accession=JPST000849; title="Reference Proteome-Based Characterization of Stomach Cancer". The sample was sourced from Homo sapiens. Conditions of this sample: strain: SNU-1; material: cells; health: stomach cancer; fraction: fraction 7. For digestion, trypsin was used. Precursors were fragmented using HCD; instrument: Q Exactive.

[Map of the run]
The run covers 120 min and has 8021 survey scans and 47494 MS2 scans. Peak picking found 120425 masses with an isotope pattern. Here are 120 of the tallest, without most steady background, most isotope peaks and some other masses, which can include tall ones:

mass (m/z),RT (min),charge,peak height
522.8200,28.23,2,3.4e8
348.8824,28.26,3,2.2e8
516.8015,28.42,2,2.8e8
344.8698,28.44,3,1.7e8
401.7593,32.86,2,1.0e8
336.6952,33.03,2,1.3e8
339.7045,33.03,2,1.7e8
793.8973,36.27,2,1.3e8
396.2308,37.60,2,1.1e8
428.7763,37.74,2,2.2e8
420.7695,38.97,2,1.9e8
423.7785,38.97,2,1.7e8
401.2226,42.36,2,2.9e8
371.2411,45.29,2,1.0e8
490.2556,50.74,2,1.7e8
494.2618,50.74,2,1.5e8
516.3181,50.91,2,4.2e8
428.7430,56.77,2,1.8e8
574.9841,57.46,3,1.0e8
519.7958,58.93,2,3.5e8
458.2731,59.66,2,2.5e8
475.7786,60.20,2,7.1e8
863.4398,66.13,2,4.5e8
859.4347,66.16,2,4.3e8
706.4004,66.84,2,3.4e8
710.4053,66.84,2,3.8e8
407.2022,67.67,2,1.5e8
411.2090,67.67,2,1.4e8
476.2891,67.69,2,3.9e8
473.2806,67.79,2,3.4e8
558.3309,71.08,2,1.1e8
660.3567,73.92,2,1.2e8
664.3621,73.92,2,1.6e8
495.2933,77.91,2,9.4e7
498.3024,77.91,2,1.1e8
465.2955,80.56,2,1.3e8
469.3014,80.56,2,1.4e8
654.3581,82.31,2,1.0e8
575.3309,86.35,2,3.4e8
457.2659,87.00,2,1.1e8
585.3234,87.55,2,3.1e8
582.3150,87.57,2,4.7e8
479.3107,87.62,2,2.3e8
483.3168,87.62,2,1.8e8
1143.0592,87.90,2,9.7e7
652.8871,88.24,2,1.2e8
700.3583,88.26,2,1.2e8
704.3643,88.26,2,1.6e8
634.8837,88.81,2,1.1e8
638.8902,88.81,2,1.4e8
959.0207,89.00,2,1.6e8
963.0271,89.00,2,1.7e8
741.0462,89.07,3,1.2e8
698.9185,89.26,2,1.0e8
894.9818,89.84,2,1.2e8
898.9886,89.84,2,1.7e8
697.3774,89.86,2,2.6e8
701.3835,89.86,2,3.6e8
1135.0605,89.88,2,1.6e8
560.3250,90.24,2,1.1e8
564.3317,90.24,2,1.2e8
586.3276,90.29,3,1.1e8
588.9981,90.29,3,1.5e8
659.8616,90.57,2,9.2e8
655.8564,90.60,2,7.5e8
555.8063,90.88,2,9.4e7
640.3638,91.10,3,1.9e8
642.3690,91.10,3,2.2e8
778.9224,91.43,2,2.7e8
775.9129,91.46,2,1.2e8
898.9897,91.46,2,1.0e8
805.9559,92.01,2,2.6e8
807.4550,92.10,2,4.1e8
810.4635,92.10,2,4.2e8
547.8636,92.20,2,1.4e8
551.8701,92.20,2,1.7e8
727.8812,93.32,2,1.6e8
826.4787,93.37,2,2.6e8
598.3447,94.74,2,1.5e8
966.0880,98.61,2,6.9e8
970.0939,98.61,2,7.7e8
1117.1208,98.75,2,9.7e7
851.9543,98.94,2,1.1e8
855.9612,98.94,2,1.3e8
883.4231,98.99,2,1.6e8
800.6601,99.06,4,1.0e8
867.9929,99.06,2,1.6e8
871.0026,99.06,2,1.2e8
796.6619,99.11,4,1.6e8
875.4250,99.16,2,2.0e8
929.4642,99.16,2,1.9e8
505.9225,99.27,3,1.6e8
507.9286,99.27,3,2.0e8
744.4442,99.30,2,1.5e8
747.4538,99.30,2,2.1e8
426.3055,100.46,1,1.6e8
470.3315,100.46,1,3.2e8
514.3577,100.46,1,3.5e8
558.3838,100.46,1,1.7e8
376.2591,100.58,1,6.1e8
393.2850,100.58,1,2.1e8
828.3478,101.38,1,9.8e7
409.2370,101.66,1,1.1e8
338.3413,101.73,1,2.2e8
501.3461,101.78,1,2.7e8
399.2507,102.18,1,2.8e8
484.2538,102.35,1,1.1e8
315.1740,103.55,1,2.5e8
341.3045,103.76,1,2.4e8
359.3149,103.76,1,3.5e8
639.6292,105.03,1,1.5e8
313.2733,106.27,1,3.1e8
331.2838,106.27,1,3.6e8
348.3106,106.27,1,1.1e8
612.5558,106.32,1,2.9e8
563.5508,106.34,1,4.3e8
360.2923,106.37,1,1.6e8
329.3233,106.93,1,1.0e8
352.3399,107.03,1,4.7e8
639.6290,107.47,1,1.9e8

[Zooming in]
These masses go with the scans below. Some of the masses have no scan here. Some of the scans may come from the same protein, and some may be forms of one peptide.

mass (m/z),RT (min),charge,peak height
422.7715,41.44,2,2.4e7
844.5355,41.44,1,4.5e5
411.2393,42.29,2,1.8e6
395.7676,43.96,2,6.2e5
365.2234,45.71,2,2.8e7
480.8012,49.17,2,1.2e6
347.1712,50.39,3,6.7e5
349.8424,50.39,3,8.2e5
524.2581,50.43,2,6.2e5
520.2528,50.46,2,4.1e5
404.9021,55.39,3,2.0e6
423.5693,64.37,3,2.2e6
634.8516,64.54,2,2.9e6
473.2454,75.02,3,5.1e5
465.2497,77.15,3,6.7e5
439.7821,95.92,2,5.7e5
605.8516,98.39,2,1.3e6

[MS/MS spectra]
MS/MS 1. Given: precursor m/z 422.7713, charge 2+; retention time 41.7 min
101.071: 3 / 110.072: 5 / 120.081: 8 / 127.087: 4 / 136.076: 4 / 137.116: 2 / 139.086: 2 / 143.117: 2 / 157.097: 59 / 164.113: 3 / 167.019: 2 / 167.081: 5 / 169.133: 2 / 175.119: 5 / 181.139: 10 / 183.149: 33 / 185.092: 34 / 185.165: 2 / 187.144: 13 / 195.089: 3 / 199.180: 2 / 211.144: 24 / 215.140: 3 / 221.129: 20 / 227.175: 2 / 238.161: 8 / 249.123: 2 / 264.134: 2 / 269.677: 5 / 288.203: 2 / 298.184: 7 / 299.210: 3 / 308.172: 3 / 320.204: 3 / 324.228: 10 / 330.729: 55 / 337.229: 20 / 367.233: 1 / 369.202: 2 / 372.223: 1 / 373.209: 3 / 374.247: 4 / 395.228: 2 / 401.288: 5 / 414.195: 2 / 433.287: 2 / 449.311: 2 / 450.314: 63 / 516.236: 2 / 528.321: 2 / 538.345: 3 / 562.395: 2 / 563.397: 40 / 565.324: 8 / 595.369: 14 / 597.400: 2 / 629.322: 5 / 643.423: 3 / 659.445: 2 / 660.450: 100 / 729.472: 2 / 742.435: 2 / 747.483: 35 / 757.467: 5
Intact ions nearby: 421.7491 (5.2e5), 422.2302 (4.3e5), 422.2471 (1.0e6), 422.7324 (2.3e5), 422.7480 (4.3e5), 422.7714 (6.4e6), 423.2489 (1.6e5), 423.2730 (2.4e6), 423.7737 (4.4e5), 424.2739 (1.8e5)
Peaks accounted for: [(157.097, "a2"), (164.113, "y1-NH3"), (167.081, "b2-H2O"), (181.139, "y1"), (185.092, "b2"), (199.180, "internal-LL-CO"), (227.175, "internal-LL"), (264.134, "b3-H2O"), (330.729, "y6++"), (367.233, "internal-PVGL"), (374.247, "y7++"), (563.397, "y5"), (643.423, "y6-NH3"), (660.450, "y6"), (729.472, "y7-H2O"), (747.483, "y7")]
Likeliest peptide: PSPVGLLR[Label:13C(6)]
Conf.: 0.98

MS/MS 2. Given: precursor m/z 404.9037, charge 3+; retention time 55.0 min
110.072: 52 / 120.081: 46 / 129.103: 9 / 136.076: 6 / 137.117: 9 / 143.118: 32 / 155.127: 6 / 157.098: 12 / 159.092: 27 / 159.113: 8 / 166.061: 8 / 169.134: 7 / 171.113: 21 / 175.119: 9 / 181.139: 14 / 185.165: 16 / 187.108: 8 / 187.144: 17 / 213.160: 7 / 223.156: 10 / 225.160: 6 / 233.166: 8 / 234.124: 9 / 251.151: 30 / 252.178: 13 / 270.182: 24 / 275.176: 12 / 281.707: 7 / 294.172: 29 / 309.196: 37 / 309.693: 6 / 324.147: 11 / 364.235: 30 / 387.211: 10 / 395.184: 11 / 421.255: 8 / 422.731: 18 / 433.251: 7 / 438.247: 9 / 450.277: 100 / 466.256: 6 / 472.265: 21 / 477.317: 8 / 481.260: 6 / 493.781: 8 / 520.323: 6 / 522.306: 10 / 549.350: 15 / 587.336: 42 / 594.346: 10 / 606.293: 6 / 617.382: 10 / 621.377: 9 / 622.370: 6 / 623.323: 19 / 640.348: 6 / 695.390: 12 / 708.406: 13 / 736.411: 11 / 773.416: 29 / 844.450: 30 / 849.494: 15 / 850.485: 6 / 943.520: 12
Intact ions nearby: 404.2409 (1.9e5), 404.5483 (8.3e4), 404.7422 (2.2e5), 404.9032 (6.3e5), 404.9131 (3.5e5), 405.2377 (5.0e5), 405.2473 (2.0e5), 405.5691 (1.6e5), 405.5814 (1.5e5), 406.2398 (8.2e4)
Peaks accounted for: [(110.072, "imm(H)"), (129.103, "a2"), (143.118, "internal-GI-CO"), (157.098, "b2"), (159.092, "imm(W)"), (171.113, "internal-GI"), (181.139, "y1"), (185.165, "internal-IV-CO"), (213.160, "internal-IV"), (252.178, "y2"), (270.182, "b3"), (294.172, "y5++"), (324.147, "internal-WH"), (387.211, "y6++"), (395.184, "internal-AWH"), (422.731, "y7++"), (433.251, "y4-NH3"), (450.277, "y4"), (472.265, "y8++"), (587.336, "y5"), (773.416, "y6"), (844.450, "y7"), (943.520, "y8")]
Likeliest peptide: VGIVAWHPTAR[Label:13C(6)]
Conf.: 0.99

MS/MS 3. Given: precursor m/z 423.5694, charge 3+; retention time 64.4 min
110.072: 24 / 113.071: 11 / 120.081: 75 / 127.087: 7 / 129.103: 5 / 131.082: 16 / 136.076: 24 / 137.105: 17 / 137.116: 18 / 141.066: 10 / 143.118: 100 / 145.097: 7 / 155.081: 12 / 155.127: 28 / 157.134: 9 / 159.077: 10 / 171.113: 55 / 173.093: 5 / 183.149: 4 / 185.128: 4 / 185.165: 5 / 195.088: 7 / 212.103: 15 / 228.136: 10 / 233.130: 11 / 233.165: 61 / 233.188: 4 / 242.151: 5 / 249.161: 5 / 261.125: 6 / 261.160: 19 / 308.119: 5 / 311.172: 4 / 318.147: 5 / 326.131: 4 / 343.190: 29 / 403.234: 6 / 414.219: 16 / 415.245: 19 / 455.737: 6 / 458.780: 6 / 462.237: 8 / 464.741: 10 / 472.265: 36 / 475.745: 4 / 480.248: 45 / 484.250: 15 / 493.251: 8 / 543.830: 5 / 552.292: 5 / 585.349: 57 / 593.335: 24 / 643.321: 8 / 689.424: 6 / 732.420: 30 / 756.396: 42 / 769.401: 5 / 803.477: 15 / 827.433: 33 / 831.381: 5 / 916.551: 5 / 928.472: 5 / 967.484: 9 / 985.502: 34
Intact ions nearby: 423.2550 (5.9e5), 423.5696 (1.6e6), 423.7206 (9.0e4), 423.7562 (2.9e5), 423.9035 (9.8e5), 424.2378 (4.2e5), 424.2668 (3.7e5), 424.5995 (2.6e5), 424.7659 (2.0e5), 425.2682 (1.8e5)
Peaks accounted for: [(110.072, "imm(H)"), (131.082, "internal-GT-CO"), (136.076, "imm(Y)"), (137.116, "y1-H2O"), (141.066, "internal-GT-H2O"), (143.118, "a2"), (145.097, "internal-TA-CO"), (155.081, "internal-TA-H2O"), (155.127, "y1"), (159.077, "internal-GT"), (171.113, "b2"), (173.093, "internal-TA"), (195.088, "internal-HG"), (228.136, "internal-GLG"), (326.131, "internal-HGM"), (343.190, "y3"), (414.219, "y7++"), (455.737, "y8-H2O++"), (462.237, "y4-H2O"), (464.741, "y8++"), (480.248, "y4"), (484.250, "y9-H2O++"), (493.251, "y9++"), (593.335, "y5"), (756.396, "y6"), (827.433, "y7"), (928.472, "y8"), (967.484, "y9-H2O"), (985.502, "y9")]
Likeliest peptide: LGLGTAYIHGMK[Label:13C(6)15N(2)]
Conf.: 0.99

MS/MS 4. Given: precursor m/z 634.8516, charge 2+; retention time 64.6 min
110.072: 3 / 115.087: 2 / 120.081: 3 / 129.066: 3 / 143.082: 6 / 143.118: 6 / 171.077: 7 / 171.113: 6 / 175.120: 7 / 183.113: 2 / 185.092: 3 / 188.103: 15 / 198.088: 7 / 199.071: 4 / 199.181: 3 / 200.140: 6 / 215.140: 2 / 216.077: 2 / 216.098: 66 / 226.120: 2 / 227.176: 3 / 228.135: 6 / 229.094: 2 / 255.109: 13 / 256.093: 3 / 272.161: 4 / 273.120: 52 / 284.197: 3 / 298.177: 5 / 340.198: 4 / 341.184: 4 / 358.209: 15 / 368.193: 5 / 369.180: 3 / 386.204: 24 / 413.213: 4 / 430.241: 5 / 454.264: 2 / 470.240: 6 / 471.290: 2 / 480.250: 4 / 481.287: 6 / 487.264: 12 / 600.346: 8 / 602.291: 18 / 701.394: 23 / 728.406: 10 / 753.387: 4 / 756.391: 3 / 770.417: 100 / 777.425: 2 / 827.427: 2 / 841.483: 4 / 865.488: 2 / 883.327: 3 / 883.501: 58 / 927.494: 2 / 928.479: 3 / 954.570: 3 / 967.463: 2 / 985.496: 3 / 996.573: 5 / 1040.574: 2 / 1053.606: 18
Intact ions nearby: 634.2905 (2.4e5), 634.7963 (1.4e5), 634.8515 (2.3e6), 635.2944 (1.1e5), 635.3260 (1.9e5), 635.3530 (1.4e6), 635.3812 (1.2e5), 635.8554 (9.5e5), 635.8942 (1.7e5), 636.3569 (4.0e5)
Peaks accounted for: [(110.072, "imm(H)"), (143.118, "a2"), (171.113, "b2"), (284.197, "b3"), (480.250, "y4"), (756.391, "y6"), (827.427, "y7"), (928.479, "y8"), (985.496, "y9")]
Likeliest peptide: LGLGTAYIHGMK[Label:13C(6)15N(2)]
Conf.: 0.45
Runners-up: GSAGLEKERPPK [0.10]
Different peptides fit this precursor.

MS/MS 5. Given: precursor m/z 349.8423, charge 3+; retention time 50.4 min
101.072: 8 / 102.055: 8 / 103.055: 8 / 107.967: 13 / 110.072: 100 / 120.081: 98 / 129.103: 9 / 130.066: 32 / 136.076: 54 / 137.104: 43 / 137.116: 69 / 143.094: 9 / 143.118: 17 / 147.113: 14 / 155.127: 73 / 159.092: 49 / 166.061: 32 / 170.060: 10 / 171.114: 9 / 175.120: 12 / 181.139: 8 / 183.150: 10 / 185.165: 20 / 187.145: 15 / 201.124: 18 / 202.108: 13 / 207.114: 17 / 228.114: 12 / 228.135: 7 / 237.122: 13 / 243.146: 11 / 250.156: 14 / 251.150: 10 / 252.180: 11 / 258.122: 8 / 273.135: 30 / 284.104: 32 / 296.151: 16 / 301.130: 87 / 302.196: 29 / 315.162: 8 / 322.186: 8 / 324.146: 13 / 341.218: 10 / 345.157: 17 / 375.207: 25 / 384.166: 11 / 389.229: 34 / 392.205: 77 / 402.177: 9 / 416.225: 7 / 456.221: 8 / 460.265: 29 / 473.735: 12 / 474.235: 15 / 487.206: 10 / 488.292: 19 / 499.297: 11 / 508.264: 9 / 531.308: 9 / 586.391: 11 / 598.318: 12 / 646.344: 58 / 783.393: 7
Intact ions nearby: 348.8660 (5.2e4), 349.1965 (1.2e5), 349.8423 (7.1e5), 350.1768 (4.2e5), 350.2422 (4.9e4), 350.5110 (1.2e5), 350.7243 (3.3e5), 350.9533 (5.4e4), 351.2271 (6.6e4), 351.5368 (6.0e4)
Peaks accounted for: [(110.072, "imm(H)"), (120.081, "imm(F)"), (136.076, "imm(Y)"), (137.116, "y1-H2O"), (155.127, "y1"), (159.092, "imm(W)"), (237.122, "a2"), (258.122, "internal-WA"), (273.135, "internal-YH-CO"), (296.151, "internal-HW-CO"), (301.130, "internal-YH"), (302.196, "y2"), (315.162, "y5-NH3++"), (324.146, "internal-HW"), (345.157, "internal-WAS"), (384.166, "b3-H2O"), (389.229, "y3"), (392.205, "y6++"), (402.177, "b3"), (460.265, "y4"), (473.735, "y7++"), (487.206, "internal-YHW"), (646.344, "y5")]
Likeliest peptide: TYHWASFK[Label:13C(6)15N(2)]
Conf.: 0.99

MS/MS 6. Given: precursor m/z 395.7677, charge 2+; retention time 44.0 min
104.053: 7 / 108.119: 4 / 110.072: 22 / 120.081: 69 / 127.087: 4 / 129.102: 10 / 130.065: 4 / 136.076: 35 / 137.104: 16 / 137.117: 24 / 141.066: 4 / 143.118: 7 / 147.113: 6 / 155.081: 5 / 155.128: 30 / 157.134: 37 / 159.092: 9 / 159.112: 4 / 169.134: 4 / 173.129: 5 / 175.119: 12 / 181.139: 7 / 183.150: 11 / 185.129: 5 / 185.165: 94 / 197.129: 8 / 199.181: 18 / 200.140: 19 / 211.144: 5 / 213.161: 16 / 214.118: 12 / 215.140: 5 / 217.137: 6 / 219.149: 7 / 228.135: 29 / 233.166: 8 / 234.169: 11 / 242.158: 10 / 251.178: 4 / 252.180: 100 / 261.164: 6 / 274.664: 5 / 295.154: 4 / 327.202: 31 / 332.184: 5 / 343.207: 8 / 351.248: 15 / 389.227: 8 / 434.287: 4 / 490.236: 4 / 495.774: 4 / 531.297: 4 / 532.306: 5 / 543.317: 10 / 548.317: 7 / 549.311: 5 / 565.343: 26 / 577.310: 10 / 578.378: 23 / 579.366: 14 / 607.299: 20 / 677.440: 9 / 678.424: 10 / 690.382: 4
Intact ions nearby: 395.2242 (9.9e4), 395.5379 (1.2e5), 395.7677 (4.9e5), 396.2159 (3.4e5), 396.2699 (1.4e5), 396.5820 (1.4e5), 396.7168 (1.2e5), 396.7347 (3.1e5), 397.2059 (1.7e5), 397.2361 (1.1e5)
Peaks accounted for: [(137.117, "y1-H2O"), (155.128, "y1"), (185.165, "a2"), (213.161, "b2"), (234.169, "y2-H2O"), (252.180, "y2"), (327.202, "b3"), (351.248, "y3"), (578.378, "y5"), (677.440, "y6")]
Likeliest peptide: LVNIVPK[Label:13C(6)15N(2)]
Conf.: 0.99

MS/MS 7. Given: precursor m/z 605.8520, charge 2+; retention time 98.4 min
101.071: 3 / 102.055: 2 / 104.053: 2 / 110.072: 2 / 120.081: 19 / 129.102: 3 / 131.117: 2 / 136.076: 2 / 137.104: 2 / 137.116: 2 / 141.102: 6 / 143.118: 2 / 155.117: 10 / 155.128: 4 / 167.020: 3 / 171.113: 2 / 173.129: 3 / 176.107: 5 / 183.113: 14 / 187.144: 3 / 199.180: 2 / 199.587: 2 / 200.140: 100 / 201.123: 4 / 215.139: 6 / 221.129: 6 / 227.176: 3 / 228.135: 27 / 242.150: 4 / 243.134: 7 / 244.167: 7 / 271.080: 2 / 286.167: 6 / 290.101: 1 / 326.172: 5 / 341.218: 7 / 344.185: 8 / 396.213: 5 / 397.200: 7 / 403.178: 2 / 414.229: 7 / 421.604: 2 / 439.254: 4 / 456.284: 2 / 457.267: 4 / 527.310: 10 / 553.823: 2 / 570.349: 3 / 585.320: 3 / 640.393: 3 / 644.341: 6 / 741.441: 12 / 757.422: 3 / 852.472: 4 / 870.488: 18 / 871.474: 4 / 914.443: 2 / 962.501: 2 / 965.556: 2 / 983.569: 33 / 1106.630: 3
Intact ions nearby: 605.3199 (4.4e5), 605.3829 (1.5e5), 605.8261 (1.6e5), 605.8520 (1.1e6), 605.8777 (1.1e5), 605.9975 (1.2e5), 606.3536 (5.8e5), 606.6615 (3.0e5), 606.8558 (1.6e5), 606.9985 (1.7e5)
Peaks accounted for: [(101.071, "imm(Q)"), (102.055, "imm(E)"), (104.053, "imm(M)"), (137.116, "y1-H2O"), (155.128, "y1"), (187.144, "internal-TL-CO"), (199.180, "internal-IL-CO"), (200.140, "a2"), (215.139, "internal-TL"), (227.176, "internal-IL"), (228.135, "b2"), (242.150, "internal-LQ"), (243.134, "internal-LE"), (286.167, "y2"), (341.218, "b3"), (396.213, "y3-H2O"), (397.200, "y3-NH3"), (414.229, "y3"), (456.284, "internal-TLLQ"), (457.267, "internal-ILET"), (527.310, "y4"), (640.393, "y5"), (741.441, "y6"), (852.472, "y7-H2O"), (870.488, "y7"), (965.556, "y8-H2O"), (983.569, "y8")]
Likeliest peptide: NILETLLQMK[Label:13C(6)15N(2)]
Conf.: 0.99

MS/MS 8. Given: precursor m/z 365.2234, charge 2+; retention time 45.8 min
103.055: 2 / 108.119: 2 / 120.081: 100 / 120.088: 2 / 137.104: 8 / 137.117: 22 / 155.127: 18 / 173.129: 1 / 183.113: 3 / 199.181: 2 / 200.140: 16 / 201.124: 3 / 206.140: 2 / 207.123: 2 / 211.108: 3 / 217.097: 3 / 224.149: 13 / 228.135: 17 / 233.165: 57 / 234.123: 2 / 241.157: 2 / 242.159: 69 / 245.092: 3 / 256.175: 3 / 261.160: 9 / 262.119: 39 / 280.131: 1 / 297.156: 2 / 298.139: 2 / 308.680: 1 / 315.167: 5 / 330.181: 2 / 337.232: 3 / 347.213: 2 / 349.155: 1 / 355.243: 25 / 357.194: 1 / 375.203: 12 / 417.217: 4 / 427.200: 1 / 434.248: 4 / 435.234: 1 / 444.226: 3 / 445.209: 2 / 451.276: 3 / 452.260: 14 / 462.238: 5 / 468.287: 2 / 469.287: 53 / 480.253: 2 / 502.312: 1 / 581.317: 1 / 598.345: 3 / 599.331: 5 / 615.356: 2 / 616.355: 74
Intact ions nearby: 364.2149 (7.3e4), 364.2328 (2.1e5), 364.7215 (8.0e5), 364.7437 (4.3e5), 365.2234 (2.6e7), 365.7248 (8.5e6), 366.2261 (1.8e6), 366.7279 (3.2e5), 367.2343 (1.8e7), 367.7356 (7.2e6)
Peaks accounted for: [(120.081, "imm(F)"), (137.117, "y1-H2O"), (155.127, "y1"), (224.149, "y2-H2O"), (228.135, "internal-LGG"), (233.165, "a2"), (242.159, "y2"), (261.160, "b2"), (308.680, "y6++"), (315.167, "internal-LGGS"), (375.203, "internal-FLGG"), (451.276, "y5-H2O"), (452.260, "y5-NH3"), (469.287, "y5"), (598.345, "y6-H2O"), (599.331, "y6-NH3"), (616.355, "y6")]
Likeliest peptide: LFLGGSK[Label:13C(6)15N(2)]
Conf.: 0.55
Runners-up: FLLGGSK[Label:13C(6)15N(2)] [0.15]
Two adjacent residues could be the other way round.

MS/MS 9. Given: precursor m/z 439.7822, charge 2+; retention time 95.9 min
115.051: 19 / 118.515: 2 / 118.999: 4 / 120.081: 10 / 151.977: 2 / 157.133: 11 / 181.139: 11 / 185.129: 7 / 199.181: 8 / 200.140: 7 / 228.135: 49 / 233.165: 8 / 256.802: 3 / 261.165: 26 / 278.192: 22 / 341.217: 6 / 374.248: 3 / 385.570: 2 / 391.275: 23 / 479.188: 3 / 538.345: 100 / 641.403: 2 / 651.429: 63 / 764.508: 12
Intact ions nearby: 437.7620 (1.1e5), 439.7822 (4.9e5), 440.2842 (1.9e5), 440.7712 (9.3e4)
Peaks accounted for: [(115.051, "b2"), (120.081, "imm(F)"), (181.139, "y1"), (200.140, "a3"), (228.135, "b3"), (261.165, "y2-NH3"), (278.192, "y2"), (341.217, "b4"), (374.248, "y6-NH3++"), (538.345, "y4"), (651.429, "y5"), (764.508, "y6")]
Likeliest peptide: GGILLFPR[Label:13C(6)]
Conf.: 0.70
Runners-up: GIGLLFPR[Label:13C(6)] [0.05]
Two adjacent residues could be the other way round.

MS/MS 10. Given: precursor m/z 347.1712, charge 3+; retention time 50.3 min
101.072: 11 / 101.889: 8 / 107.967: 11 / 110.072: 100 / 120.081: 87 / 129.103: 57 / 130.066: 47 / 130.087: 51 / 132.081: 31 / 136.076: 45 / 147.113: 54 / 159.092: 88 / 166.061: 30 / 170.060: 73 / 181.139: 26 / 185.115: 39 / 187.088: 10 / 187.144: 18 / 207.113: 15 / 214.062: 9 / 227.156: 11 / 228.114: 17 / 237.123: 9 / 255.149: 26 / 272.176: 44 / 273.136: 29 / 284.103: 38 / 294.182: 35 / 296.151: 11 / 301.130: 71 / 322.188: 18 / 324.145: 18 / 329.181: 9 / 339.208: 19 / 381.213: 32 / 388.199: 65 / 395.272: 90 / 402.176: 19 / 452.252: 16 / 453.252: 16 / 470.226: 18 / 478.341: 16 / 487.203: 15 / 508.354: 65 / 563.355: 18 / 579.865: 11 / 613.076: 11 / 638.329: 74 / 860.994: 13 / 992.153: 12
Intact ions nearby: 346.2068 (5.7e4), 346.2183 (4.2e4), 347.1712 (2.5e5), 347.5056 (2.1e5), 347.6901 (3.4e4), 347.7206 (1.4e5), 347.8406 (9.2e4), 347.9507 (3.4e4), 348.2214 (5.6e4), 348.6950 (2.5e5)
Compared with scan 5, the neutral mass is about 8.01 Da lighter. Shared peaks include scan 5's b3. Moved by the same mass: that scan's y1 to 147.113, y2 to 294.182, y3 to 381.213, y4 to 452.252, y5 to 638.329.
Peaks accounted for: [(110.072, "imm(H)"), (120.081, "imm(F)"), (129.103, "y1-H2O"), (130.087, "y1-NH3"), (136.076, "imm(Y)"), (147.113, "y1"), (159.092, "imm(W)"), (237.123, "a2"), (273.136, "internal-YH-CO"), (294.182, "y2"), (296.151, "internal-HW-CO"), (301.130, "internal-YH"), (324.145, "internal-HW"), (381.213, "y3"), (388.199, "y6++"), (402.176, "b3"), (452.252, "y4"), (638.329, "y5")]
Likeliest peptide: TYHWASFK
Conf.: 0.99

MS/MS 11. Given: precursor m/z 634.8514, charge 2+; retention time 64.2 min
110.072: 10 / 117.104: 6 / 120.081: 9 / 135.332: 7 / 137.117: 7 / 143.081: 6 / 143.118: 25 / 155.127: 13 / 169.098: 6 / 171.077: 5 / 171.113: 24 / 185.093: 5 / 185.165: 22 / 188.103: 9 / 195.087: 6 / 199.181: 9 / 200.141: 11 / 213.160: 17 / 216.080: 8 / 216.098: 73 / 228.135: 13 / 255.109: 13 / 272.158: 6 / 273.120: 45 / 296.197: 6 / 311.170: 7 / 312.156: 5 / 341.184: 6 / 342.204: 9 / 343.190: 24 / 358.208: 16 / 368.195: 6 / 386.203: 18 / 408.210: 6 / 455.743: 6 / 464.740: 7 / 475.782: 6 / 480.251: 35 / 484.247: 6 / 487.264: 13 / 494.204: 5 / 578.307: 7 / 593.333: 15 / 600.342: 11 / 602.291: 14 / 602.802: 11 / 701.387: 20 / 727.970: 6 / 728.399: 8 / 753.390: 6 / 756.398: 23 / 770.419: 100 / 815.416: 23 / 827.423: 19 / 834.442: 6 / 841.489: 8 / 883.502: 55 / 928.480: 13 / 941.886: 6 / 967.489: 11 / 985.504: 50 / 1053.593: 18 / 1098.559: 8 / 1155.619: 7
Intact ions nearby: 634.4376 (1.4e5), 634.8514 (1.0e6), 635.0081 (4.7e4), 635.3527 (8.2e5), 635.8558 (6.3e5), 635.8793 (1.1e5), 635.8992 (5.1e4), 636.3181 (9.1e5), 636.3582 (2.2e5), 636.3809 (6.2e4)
The same neutral mass as scan 3, in a different charge state and at about the same time. Recurring here: scan 3's y1, y3, y4, y5, y6, y8, y8++ and y9.
Peaks accounted for: [(110.072, "imm(H)"), (137.117, "y1-H2O"), (143.118, "a2"), (155.127, "y1"), (171.113, "b2"), (228.135, "internal-GLG"), (343.190, "y3"), (455.743, "y8-H2O++"), (464.740, "y8++"), (480.251, "y4"), (484.247, "y9-H2O++"), (578.307, "y11++"), (593.333, "y5"), (756.398, "y6"), (928.480, "y8"), (967.489, "y9-H2O"), (985.504, "y9"), (1155.619, "y11")]
Likeliest peptide: LGLGTAYIHGMK[Label:13C(6)15N(2)]
Conf.: 0.99

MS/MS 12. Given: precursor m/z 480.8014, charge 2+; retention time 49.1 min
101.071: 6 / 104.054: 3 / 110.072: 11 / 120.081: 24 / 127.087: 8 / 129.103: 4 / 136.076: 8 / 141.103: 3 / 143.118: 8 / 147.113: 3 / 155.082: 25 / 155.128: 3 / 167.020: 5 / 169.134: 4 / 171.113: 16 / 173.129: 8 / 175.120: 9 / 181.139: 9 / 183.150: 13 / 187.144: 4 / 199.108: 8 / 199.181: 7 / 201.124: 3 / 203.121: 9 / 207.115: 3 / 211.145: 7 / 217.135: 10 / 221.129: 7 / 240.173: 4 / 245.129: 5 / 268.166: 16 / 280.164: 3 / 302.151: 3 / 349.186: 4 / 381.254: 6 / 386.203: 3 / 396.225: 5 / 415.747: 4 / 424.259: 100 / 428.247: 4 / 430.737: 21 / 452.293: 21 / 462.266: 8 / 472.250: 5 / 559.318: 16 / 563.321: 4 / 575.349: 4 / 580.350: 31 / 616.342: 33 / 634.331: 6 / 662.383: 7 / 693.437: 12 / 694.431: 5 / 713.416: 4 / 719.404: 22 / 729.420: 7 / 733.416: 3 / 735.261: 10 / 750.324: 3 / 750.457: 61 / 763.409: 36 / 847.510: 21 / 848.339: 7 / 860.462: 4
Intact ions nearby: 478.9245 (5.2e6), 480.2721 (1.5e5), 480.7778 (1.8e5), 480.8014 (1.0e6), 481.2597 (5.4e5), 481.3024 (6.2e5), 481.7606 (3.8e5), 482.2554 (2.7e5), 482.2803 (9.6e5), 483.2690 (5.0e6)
Peaks accounted for: [(101.071, "imm(Q)"), (127.087, "internal-PG-CO"), (143.118, "internal-GL-CO"), (155.082, "internal-PG"), (171.113, "internal-GL"), (173.129, "internal-TV-CO"), (181.139, "y1"), (183.150, "a2"), (201.124, "internal-TV"), (211.145, "b2"), (240.173, "a3"), (268.166, "b3"), (381.254, "b4"), (396.225, "internal-PGLQ"), (415.747, "y8-NH3++"), (424.259, "y8++"), (452.293, "y4"), (563.321, "b6-NH3"), (580.350, "b6"), (693.437, "y6"), (750.457, "y7"), (847.510, "y8")]
Likeliest peptide: LPGLQATVR[Label:13C(6)]
Conf.: 0.99

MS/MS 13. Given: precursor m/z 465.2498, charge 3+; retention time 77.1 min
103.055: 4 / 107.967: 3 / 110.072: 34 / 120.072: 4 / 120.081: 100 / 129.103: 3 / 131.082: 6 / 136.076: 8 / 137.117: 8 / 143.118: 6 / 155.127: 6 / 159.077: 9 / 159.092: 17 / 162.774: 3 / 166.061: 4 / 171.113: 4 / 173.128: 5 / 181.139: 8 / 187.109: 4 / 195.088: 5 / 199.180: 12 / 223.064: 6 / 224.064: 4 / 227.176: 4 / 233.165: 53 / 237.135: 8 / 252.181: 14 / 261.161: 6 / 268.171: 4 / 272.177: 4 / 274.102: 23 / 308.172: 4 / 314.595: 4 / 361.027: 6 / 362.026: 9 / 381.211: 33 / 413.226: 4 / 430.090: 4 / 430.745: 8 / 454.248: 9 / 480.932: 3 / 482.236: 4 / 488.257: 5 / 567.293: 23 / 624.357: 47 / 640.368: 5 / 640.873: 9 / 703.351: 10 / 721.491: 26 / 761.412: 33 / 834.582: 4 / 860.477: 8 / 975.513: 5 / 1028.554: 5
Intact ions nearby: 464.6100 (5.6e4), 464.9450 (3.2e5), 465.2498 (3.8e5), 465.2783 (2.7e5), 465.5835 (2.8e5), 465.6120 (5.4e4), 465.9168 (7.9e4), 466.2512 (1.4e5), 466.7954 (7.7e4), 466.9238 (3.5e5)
Peaks accounted for: [(110.072, "imm(H)"), (120.081, "imm(F)"), (131.082, "internal-SA-CO"), (143.118, "internal-GI-CO"), (159.077, "internal-SA"), (159.092, "imm(W)"), (171.113, "internal-GI"), (181.139, "y1"), (195.088, "internal-HG"), (233.165, "a2"), (237.135, "internal-VH"), (261.161, "b2"), (268.171, "y2"), (274.102, "internal-SAD"), (308.172, "internal-HGI"), (381.211, "y6++"), (430.745, "y7++"), (454.248, "y3"), (488.257, "y8++"), (567.293, "y10++"), (624.357, "y5"), (761.412, "y6"), (860.477, "y7"), (975.513, "y8")]
Likeliest peptide: FISADVHGIWSR[Label:13C(6)]
Conf.: 0.99

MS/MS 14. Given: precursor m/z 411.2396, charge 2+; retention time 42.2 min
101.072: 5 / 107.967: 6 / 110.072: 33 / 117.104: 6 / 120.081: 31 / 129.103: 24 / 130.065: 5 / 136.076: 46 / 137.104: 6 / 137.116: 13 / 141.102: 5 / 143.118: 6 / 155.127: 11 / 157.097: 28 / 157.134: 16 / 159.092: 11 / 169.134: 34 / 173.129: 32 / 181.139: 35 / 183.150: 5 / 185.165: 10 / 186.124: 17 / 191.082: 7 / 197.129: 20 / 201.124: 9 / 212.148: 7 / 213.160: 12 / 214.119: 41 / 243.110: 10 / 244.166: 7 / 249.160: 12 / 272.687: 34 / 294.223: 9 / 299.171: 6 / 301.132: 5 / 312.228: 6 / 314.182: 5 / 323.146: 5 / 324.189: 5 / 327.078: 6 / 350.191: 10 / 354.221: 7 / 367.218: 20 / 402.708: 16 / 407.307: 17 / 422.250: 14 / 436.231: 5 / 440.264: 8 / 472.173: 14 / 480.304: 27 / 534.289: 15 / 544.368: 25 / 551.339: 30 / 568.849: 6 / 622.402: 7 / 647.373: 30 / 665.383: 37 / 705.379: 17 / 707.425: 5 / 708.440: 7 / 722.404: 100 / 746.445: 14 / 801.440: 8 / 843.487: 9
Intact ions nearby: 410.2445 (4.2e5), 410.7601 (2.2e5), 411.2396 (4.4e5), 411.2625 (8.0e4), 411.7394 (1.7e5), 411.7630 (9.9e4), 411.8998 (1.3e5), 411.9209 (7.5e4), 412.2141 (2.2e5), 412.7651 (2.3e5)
Peaks accounted for: [(129.103, "a2"), (157.097, "b2"), (159.092, "imm(W)"), (181.139, "y1"), (243.110, "internal-GNA"), (299.171, "internal-NAL"), (350.191, "y2-NH3"), (367.218, "y2"), (480.304, "y3"), (551.339, "y4"), (665.383, "y5"), (705.379, "y6-NH3"), (722.404, "y6")]
Likeliest peptide: VGNALWR[Label:13C(6)]
Conf.: 0.99

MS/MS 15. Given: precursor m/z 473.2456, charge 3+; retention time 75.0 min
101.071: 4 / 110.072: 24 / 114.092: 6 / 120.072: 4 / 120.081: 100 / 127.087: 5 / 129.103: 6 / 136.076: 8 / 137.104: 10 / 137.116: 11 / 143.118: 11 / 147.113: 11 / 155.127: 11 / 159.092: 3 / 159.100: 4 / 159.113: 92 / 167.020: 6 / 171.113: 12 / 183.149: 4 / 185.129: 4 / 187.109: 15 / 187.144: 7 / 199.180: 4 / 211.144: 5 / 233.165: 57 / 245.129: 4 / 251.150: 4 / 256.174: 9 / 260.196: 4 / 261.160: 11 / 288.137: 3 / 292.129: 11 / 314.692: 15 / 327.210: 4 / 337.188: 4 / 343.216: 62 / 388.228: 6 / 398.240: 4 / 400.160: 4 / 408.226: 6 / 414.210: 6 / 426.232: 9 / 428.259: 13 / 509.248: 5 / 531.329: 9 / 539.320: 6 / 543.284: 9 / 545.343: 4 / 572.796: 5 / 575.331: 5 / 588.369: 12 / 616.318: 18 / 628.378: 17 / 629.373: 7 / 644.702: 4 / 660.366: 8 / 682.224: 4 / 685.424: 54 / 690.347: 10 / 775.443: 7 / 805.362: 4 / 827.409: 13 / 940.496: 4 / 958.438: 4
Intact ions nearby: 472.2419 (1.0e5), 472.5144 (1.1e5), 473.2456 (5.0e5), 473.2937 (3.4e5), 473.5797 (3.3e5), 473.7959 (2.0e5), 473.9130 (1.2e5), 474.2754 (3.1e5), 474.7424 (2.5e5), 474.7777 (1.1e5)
Peaks accounted for: [(110.072, "imm(H)"), (120.081, "imm(F)"), (137.116, "y1-H2O"), (155.127, "y1"), (159.113, "a2"), (187.109, "b2"), (233.165, "internal-FL-CO"), (251.150, "internal-LH"), (256.174, "y2"), (261.160, "internal-FL"), (292.129, "internal-SGF"), (327.210, "y3"), (400.160, "internal-HFD"), (414.210, "y7++"), (428.259, "y4"), (543.284, "y5"), (572.796, "y10++"), (616.318, "y11++"), (690.347, "y6"), (827.409, "y7"), (940.496, "y8")]
Likeliest peptide: SVSGFLHFDTATK[Label:13C(6)15N(2)]
Conf.: 0.99

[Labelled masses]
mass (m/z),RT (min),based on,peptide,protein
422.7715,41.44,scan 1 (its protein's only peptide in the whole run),PSPVGLLR[Label:13C(6)],SSUH2 (rests on one peptide)
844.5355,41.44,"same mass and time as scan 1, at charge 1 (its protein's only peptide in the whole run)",PSPVGLLR[Label:13C(6)],SSUH2 (rests on one peptide)
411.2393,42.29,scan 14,VGNALWR[Label:13C(6)],NUP205
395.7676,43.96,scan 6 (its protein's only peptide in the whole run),LVNIVPK[Label:13C(6)15N(2)],PPHLN1 (rests on one peptide)
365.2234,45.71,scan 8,LFLGGSK[Label:13C(6)15N(2)] (uncertain),-
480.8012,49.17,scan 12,LPGLQATVR[Label:13C(6)],NUP205
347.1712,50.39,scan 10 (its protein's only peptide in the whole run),TYHWASFK,PTDSS1 (rests on one peptide)
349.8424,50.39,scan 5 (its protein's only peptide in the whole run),TYHWASFK[Label:13C(6)15N(2)],PTDSS1 (rests on one peptide)
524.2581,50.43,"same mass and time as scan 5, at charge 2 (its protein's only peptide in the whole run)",TYHWASFK[Label:13C(6)15N(2)],PTDSS1 (rests on one peptide)
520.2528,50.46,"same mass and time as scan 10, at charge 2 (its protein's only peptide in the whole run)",TYHWASFK,PTDSS1 (rests on one peptide)
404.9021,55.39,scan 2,VGIVAWHPTAR[Label:13C(6)],CORO1C
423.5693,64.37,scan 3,LGLGTAYIHGMK[Label:13C(6)15N(2)],DPM1
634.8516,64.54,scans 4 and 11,LGLGTAYIHGMK[Label:13C(6)15N(2)],DPM1
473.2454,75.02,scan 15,SVSGFLHFDTATK[Label:13C(6)15N(2)],NUP205
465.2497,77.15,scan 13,FISADVHGIWSR[Label:13C(6)],UBA6
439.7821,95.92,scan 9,GGILLFPR[Label:13C(6)] (uncertain),-
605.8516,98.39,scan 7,NILETLLQMK[Label:13C(6)15N(2)],MRPS35

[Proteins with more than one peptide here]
- Scans 12, 14 and 15: 3 peptides of Nuclear pore complex protein Nup205 (NUP205, Q92621). These scans cover residues 24-30, 322-330 and 1165-1177 of its 2012 residues.